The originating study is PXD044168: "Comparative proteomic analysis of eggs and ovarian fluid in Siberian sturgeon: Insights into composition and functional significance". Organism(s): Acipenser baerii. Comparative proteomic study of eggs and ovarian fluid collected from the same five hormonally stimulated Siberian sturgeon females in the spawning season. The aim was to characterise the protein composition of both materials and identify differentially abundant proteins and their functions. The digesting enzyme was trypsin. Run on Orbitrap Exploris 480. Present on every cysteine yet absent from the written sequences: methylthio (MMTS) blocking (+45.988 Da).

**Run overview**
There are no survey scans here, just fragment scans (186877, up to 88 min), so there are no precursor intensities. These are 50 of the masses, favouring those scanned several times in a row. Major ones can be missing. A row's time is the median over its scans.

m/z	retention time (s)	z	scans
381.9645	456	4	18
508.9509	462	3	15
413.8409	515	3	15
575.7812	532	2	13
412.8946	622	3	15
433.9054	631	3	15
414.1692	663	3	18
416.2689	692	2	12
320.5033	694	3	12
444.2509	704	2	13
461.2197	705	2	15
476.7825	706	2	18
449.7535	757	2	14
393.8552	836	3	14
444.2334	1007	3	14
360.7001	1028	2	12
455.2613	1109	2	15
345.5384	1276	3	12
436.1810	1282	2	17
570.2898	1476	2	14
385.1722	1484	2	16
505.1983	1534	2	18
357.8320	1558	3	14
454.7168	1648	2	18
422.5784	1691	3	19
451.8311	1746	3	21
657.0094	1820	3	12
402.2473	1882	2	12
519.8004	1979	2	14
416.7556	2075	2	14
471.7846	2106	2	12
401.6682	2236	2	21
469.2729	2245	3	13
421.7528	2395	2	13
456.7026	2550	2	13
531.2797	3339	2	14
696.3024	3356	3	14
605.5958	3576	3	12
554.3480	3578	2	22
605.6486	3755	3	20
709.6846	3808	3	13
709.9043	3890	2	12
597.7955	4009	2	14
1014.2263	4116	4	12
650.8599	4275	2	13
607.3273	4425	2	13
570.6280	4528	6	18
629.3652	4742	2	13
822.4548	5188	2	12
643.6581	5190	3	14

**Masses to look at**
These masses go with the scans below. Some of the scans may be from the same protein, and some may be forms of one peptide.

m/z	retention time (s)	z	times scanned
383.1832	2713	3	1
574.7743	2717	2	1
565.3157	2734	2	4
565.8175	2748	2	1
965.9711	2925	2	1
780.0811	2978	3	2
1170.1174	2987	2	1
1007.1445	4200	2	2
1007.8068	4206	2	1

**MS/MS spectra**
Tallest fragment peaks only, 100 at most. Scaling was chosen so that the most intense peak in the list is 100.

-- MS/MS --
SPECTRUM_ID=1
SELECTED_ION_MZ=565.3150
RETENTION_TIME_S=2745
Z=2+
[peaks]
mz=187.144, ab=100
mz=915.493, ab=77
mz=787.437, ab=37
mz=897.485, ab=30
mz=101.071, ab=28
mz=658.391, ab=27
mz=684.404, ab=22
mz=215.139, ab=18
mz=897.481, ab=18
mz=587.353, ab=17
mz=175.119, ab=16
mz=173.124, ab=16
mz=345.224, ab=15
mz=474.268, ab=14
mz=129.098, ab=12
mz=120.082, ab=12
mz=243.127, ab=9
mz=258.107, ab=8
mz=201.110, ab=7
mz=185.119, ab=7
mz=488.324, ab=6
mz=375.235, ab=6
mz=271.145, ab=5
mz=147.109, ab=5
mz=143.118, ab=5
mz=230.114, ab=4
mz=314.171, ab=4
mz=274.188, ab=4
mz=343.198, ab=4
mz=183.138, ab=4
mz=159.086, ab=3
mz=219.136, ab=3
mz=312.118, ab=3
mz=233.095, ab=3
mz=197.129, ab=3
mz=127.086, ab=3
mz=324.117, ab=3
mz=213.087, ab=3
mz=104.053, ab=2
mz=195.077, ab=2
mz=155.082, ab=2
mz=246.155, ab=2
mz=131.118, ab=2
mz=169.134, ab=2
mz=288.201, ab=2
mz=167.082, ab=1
Match: LTQELQELR (75%); or another sequence or form (25%)
From: Myomegalin (EOD39_5943, A0A444UCC0, Acipenser ruthenus), if the peptide is right
Matched peaks: a2 (187.144); y7 (915.493); y6 (787.437); immonium Q (101.071); y5 (658.391); b2 (215.139); y7-H2O (897.481); y1 (175.119); int QE (258.107); int TQ (230.114); b3 (343.198); b2-H2O (197.129); y2 (288.201)

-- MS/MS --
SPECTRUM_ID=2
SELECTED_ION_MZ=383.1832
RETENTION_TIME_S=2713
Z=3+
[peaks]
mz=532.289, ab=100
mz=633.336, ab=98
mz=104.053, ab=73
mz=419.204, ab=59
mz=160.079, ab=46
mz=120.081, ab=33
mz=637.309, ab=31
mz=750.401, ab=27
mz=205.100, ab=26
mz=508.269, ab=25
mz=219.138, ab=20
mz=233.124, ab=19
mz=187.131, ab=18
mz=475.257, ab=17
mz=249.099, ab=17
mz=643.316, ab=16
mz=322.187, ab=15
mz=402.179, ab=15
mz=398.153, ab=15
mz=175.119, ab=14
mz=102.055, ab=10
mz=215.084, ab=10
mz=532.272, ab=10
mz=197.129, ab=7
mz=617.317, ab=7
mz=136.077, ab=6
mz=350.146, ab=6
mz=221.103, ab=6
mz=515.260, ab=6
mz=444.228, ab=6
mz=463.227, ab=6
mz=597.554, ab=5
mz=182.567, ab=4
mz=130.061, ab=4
Match: MEHIEWFR (99%)
From: Small ribosomal subunit protein mS31 (AOXY_G10999, A0AAD8DFL3, Acipenser oxyrinchus)
Matched peaks: immonium M (104.053); immonium F (120.081); y4 (637.309); y5 (750.401); y3 (508.269); y2 (322.187); b3 (398.153); y1 (175.119); immonium E (102.055); y6²⁺ (444.228)

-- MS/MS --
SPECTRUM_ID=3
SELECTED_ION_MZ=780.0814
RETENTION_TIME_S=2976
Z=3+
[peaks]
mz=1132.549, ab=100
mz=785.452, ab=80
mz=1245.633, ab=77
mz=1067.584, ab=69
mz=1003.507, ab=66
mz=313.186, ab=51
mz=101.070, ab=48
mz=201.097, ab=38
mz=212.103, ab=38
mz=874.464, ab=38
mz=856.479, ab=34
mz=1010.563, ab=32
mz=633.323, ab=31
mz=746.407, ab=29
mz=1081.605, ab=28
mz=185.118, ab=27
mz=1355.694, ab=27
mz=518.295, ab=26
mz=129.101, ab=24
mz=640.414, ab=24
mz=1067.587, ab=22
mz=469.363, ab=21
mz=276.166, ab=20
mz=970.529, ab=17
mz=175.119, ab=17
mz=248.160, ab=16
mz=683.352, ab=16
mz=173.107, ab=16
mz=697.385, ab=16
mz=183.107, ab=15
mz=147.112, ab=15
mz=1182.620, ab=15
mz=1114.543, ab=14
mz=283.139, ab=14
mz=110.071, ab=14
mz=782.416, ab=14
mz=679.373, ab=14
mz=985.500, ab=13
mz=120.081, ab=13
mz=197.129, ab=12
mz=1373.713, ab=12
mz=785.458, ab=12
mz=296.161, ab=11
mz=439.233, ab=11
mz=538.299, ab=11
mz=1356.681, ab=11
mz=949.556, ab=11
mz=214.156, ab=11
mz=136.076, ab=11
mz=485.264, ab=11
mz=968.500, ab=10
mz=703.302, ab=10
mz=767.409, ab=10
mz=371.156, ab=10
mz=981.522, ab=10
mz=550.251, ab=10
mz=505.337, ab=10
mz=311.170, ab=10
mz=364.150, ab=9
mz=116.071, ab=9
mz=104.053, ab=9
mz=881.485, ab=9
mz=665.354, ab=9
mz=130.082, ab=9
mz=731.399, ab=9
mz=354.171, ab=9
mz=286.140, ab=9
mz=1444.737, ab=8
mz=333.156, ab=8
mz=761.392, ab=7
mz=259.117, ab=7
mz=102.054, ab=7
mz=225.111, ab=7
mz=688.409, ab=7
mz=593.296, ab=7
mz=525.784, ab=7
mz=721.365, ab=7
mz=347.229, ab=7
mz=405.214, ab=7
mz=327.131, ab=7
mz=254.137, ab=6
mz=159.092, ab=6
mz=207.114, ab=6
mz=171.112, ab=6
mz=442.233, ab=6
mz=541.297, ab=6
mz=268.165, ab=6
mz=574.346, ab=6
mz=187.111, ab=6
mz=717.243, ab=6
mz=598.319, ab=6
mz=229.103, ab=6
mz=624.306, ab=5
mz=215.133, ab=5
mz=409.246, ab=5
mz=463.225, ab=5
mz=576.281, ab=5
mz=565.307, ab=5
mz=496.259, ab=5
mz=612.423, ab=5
Match: EALLGNVSTTVADPNAPNVQVTK (99%)
From: Rho GDP-dissociation inhibitor 1 (EOD39_11830, A0A444UMP1, Acipenser ruthenus)
Matched peaks: y7 (785.452); y10 (1067.584); immonium Q (101.070); y8 (856.479); y1-H2O (129.101); y9 (970.529); y2 (248.160); b7 (697.385); y1 (147.112); y11 (1182.620); int PNA (283.139); b7-H2O (679.373); b3-H2O (296.161); int PNVQV (538.299); b10-H2O (968.500); int PNV (311.170); y2-NH3²⁺ (116.071); int VAD (286.140); a1 (102.054); y6 (688.409); y10-NH3²⁺ (525.784); y3 (347.229); int DPN (327.131); y5 (574.346); b6 (598.319); b4-H2O (409.246)
Further peaks fit a co-eluting peptide: RVIISAPSADAPMFVVGVNHEK, 3+, precursor 779.75. Ions: b6 (640.414); y7 (782.416); y8 (881.485); b10 (1010.563); b11 (1081.605)

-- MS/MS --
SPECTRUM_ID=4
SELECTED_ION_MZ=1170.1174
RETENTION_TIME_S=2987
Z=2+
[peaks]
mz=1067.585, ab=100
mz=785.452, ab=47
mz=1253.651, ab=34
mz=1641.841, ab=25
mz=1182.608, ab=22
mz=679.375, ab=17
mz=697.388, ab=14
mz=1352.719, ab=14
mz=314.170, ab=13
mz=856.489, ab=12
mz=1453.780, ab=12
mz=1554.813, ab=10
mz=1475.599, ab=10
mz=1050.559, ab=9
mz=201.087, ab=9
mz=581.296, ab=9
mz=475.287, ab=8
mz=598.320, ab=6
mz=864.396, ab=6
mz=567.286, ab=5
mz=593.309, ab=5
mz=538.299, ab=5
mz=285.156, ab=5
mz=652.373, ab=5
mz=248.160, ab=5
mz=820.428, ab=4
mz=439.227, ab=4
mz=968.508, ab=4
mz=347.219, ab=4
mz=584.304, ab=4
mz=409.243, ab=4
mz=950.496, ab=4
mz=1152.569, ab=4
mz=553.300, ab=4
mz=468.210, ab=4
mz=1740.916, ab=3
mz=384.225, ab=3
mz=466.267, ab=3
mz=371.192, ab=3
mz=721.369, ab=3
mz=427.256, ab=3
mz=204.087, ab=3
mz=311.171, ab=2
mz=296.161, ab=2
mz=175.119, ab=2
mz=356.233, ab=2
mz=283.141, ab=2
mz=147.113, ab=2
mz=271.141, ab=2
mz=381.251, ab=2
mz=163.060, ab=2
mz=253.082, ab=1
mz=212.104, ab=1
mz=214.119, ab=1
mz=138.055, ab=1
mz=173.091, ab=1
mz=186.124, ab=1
Match: EALLGNVSTTVADPNAPNVQVTK as its M+1 isotope (99%)
From: Rho GDP-dissociation inhibitor 1 (EOD39_11830, A0A444UMP1, Acipenser ruthenus)
Matched peaks: y10 (1067.585); y7 (785.452); y12 (1253.651); y16 (1641.841); y11 (1182.608); b7-H2O (679.375); b7 (697.388); y13 (1352.719); b3 (314.170); y8 (856.489); y15 (1554.813); y10-NH3 (1050.559); b2 (201.087); b6-NH3 (581.296); y4 (475.287); b6 (598.320); int PNVQV (538.299); int LGN (285.156); y2 (248.160); int PNVQ (439.227); b10-H2O (968.508); b4-H2O (409.243); y17 (1740.916); int LGNV (384.225); b5-H2O (466.267); b4 (427.256); int PNV (311.171); b3-H2O (296.161); int PNA (283.141); y1 (147.113); int GNV (271.141); int PN (212.104); int NV (214.119); a2 (173.091); int NV-CO (186.124)

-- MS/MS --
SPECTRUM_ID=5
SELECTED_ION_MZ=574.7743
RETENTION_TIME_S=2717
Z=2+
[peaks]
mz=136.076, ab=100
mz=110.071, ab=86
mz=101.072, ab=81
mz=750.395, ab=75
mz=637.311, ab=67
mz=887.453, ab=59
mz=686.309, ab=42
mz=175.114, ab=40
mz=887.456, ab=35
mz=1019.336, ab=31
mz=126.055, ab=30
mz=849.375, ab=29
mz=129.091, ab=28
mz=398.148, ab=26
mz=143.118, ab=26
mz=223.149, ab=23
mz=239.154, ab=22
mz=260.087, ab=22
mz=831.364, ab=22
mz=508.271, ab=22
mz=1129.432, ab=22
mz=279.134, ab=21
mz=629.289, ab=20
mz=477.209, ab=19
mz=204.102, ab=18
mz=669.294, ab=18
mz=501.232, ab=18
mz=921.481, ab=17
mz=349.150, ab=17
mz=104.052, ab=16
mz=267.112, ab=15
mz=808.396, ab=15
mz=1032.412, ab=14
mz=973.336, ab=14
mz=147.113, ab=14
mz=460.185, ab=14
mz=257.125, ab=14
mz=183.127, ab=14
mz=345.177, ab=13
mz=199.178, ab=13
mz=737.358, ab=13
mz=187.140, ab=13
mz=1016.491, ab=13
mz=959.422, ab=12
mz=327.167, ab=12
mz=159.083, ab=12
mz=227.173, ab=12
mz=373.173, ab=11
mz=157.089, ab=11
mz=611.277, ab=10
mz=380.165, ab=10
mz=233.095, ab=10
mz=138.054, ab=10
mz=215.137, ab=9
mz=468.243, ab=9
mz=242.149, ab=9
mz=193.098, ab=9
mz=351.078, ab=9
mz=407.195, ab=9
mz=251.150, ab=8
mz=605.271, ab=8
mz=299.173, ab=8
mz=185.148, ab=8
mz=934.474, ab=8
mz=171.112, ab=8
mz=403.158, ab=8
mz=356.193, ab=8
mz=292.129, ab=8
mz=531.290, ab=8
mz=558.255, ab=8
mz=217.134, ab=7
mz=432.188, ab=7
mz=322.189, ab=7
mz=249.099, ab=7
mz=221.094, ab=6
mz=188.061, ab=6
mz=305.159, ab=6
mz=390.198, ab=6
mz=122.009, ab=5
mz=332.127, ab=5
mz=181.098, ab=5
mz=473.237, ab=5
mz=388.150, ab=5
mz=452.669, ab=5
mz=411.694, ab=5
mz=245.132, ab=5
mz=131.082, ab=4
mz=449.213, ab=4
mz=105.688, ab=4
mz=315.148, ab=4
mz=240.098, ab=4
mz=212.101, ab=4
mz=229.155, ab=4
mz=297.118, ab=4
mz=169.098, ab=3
Match: MEHIEWFR as its M+1 isotope (99%)
From: Small ribosomal subunit protein mS31 (AOXY_G10999, A0AAD8DFL3, Acipenser oxyrinchus)
Matched peaks: immonium H (110.071); y5 (750.395); y4 (637.311); y6 (887.453); b3 (398.148); y3 (508.271); immonium M (104.052); y7 (1016.491); a2 (233.095); y2 (322.189); y2-NH3 (305.159)

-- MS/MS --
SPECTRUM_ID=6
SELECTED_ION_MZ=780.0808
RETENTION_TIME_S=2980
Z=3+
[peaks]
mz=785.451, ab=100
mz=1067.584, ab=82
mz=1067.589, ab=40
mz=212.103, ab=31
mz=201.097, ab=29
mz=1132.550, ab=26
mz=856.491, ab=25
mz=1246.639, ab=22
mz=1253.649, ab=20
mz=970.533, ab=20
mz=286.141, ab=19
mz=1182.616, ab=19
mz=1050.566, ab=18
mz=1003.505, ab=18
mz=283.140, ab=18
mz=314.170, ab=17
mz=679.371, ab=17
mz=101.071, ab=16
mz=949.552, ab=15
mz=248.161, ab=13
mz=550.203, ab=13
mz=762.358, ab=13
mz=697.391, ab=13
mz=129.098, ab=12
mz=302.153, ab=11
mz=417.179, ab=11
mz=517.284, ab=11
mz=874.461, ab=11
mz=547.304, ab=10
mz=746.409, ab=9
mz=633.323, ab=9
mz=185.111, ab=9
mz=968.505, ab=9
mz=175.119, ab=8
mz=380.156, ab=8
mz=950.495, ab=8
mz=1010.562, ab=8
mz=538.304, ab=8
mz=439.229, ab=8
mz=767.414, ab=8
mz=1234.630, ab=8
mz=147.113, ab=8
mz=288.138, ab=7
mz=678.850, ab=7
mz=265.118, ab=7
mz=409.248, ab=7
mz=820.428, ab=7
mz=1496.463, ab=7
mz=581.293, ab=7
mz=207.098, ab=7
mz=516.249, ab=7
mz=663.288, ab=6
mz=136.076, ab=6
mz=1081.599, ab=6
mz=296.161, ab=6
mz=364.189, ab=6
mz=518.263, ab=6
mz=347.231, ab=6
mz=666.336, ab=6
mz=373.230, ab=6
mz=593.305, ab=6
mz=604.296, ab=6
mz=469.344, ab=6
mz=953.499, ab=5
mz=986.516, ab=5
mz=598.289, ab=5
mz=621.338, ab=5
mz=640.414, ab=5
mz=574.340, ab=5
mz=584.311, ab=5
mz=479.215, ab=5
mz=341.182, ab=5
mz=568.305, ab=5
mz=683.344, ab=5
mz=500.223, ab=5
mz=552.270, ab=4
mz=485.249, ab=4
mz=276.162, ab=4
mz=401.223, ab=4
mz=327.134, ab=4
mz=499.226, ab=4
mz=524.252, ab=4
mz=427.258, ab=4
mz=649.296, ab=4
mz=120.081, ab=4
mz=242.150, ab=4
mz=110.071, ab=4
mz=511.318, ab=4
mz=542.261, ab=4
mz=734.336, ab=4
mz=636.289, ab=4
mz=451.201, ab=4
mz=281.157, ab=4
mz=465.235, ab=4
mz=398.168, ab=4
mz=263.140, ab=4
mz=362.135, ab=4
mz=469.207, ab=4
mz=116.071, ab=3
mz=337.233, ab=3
The same precursor as scan 3 and at about the same time. The peaks in common include that scan's y1, y2, y3, y7, y8, y9, y10 and y11.
Match: EALLGNVSTTVADPNAPNVQVTK (99%)
From: Rho GDP-dissociation inhibitor 1 (EOD39_11830, A0A444UMP1, Acipenser ruthenus)
Matched peaks: y7 (785.451); y10 (1067.584); y8 (856.491); y12 (1253.649); y9 (970.533); int VAD (286.141); y11 (1182.616); y10-NH3 (1050.566); int PNA (283.140); b3 (314.170); immonium Q (101.071); y2 (248.161); b7 (697.391); b10-H2O (968.505); int PNVQ (439.229); y1 (147.113); b4-H2O (409.248); b6-NH3 (581.293); b3-H2O (296.161); y3 (347.231); int PNAPNV (593.305); y9-NH3 (953.499); b10 (986.516); b4 (427.258); int ADPN (398.168); y2-NH3²⁺ (116.071)
Further peaks fit a co-eluting peptide: RVIISAPSADAPMFVVGVNHEK, 3+, precursor 779.75. Ions: b6 (640.414); y6 (683.344); b10 (1010.562); b11 (1081.599)

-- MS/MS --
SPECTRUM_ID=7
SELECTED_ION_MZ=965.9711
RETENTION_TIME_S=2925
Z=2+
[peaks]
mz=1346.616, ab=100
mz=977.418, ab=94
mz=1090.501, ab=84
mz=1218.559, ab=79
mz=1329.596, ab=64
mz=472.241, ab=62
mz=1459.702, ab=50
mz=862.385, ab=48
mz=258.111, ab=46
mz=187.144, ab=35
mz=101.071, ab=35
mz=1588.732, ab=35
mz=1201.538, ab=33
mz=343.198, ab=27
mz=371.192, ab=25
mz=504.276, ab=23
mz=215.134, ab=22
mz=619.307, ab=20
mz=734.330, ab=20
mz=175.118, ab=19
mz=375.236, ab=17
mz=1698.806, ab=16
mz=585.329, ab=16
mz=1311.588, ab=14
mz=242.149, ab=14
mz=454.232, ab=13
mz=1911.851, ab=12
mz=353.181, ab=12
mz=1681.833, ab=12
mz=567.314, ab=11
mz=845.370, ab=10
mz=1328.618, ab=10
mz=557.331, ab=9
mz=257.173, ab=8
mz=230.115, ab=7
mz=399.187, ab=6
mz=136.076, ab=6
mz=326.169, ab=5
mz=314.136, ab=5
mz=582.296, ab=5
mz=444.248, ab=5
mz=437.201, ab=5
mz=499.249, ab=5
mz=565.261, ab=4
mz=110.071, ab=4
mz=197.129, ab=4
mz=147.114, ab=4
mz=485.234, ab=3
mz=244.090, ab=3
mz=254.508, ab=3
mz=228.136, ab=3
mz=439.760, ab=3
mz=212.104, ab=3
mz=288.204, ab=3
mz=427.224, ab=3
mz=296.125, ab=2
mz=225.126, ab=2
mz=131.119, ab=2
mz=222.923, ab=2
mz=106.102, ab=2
Match: TLQEIQQLDQDDESLR (99%)
From: Rho GDP-dissociation inhibitor 1 (EOD39_11830, A0A444UMP1, Acipenser ruthenus)
Matched peaks: y11 (1346.616); y8 (977.418); y9 (1090.501); y10 (1218.559); y11-NH3 (1329.596); b4 (472.241); y12 (1459.702); y7 (862.385); int QE (258.111); a2 (187.144); immonium Q (101.071); y13 (1588.732); y10-NH3 (1201.538); b3 (343.198); int LQE (371.192); y4 (504.276); y5 (619.307); y6 (734.330); y1 (175.118); y3 (375.236); y14-H2O (1698.806); b5 (585.329); int LQ (242.149); b4-H2O (454.232); int LQE-H2O (353.181); b5-H2O (567.314); y7-NH3 (845.370); y11-H2O (1328.618); a5 (557.331); int QE-CO (230.115); b3-NH3 (326.169); a4 (444.248); int QEIQ (499.249); b2-H2O (197.129); int QQLD (485.234); y2 (288.204)

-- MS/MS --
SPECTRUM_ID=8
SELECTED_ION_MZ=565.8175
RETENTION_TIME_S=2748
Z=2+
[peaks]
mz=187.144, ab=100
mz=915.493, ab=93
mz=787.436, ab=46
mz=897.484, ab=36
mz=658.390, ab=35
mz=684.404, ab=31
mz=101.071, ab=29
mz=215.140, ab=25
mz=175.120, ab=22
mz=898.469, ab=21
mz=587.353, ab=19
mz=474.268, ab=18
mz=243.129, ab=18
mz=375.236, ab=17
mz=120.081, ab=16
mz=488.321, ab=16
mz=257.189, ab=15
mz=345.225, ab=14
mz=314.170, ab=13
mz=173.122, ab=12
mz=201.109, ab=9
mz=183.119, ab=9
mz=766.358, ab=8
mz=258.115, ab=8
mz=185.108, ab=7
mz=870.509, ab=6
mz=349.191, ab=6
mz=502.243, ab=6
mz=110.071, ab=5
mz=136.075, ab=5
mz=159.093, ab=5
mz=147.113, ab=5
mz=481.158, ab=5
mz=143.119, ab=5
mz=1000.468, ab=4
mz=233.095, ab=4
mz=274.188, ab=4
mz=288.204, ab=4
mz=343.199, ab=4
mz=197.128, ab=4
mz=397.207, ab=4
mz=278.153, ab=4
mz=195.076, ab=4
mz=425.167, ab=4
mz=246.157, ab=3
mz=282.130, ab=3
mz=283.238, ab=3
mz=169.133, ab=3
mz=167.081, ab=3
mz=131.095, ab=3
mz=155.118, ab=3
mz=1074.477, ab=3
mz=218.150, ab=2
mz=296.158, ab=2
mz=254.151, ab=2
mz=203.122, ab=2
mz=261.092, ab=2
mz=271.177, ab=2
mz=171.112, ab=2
Match: LTQELQELR as its M+1 isotope (98%)
From: Myomegalin (EOD39_5943, A0A444UCC0, Acipenser ruthenus)
Matched peaks: a2 (187.144); y7 (915.493); y6 (787.436); y7-H2O (897.484); y5 (658.390); immonium Q (101.071); b2 (215.140); y1 (175.120); y7-NH3 (898.469); y2 (288.204); b3 (343.199); b2-H2O (197.128); y2-NH3 (271.177)

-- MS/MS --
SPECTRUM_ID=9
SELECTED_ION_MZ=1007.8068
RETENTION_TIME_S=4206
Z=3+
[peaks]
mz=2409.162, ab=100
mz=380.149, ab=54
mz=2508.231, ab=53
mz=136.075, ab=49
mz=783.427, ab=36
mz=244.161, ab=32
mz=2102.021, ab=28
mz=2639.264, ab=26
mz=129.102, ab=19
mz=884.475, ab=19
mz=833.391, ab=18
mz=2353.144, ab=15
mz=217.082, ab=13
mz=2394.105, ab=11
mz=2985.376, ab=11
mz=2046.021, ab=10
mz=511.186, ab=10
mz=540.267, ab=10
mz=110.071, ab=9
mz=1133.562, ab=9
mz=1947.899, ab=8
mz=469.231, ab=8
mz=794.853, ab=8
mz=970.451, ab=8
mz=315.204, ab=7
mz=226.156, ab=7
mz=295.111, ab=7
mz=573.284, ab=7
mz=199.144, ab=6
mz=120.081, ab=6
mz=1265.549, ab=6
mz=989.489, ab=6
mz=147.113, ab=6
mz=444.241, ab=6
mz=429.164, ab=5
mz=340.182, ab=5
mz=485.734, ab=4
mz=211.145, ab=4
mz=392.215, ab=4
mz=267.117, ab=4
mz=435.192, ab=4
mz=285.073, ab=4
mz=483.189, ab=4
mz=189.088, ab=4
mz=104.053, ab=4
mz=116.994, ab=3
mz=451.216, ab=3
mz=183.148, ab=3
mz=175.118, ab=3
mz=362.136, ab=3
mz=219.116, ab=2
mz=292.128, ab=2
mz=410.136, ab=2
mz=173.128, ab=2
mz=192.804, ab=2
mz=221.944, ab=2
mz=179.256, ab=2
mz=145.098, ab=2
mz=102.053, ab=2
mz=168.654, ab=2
Match: TDYMVGSYGPRPEEYEFLTPLEEAPK as its M+3 isotope (90%)
From: Rho GDP-dissociation inhibitor 1 (EOD39_11830, A0A444UMP1, Acipenser ruthenus)
Matched peaks: y21 (2409.162); b3 (380.149); y22 (2508.231); immonium Y (136.075); y7 (783.427); y2 (244.161); y18 (2102.021); y23 (2639.264); y1-H2O (129.102); y8 (884.475); b2 (217.082); b4 (511.186); int PLEEA (540.267); int PLEE (469.231); y3 (315.204); y2-H2O (226.156); int YM (295.111); y5 (573.284); immonium F (120.081); y1 (147.113); y4 (444.241); int PL (211.145); y7²⁺ (392.215); int YM-CO (267.117); a4 (483.189); a2 (189.088); immonium M (104.053); int PL-CO (183.148); b3-H2O (362.136); int DYM (410.136)

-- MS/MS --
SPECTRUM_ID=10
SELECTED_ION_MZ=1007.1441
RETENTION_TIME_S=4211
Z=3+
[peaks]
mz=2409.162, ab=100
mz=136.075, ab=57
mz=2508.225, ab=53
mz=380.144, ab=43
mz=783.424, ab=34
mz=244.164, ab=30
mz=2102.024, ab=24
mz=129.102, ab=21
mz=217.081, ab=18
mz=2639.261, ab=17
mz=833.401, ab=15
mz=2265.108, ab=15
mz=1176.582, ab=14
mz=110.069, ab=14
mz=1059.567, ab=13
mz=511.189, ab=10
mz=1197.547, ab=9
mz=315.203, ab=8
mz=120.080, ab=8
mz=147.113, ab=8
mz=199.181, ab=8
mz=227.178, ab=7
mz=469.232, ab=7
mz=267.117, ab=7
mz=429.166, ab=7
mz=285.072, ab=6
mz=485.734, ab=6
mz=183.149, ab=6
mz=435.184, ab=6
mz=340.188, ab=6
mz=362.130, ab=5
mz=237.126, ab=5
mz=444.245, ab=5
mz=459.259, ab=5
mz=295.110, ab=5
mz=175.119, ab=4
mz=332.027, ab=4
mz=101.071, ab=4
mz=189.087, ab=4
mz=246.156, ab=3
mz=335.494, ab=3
Match: TDYMVGSYGPRPEEYEFLTPLEEAPK as its M+1 isotope (90%)
From: Rho GDP-dissociation inhibitor 1 (EOD39_11830, A0A444UMP1, Acipenser ruthenus)
Matched peaks: y21 (2409.162); immonium Y (136.075); y22 (2508.225); b3 (380.144); y7 (783.424); y2 (244.164); y18 (2102.024); y1-H2O (129.102); b2 (217.081); y23 (2639.261); y19 (2265.108); y20²⁺ (1176.582); b4 (511.189); y3 (315.203); immonium F (120.080); y1 (147.113); int PLEE (469.232); int YM-CO (267.117); int PLE (340.188); b3-H2O (362.130); y4 (444.245); int FLTP (459.259); int YM (295.110); a2 (189.087)

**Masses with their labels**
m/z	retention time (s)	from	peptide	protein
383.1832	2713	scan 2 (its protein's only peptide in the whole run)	MEHIEWFR	Small ribosomal subunit protein mS31 (A0AAD8DFL3) (rests on one peptide)
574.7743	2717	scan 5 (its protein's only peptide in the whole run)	MEHIEWFR as its M+1 isotope	Small ribosomal subunit protein mS31 (A0AAD8DFL3) (rests on one peptide)
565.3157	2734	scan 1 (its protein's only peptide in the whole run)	LTQELQELR (uncertain)	Myomegalin (A0A444UCC0), if the peptide is right (rests on one peptide)
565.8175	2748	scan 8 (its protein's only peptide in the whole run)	LTQELQELR as its M+1 isotope	Myomegalin (A0A444UCC0) (rests on one peptide)
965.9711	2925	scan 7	TLQEIQQLDQDDESLR	Rho GDP-dissociation inhibitor 1 (A0A444UMP1)
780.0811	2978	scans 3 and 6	EALLGNVSTTVADPNAPNVQVTK	Rho GDP-dissociation inhibitor 1 (A0A444UMP1)
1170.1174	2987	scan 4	EALLGNVSTTVADPNAPNVQVTK as its M+1 isotope	Rho GDP-dissociation inhibitor 1 (A0A444UMP1)
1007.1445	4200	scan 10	TDYMVGSYGPRPEEYEFLTPLEEAPK as its M+1 isotope	Rho GDP-dissociation inhibitor 1 (A0A444UMP1)
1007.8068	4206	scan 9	TDYMVGSYGPRPEEYEFLTPLEEAPK as its M+3 isotope	Rho GDP-dissociation inhibitor 1 (A0A444UMP1)

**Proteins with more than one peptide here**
- Scans 3, 4, 6, 7, 9 and 10: 3 peptides of Rho GDP-dissociation inhibitor 1 (EOD39_11830, A0A444UMP1, Acipenser ruthenus). These scans cover residues 34-49, 53-75 and 143-168 of its 205 residues.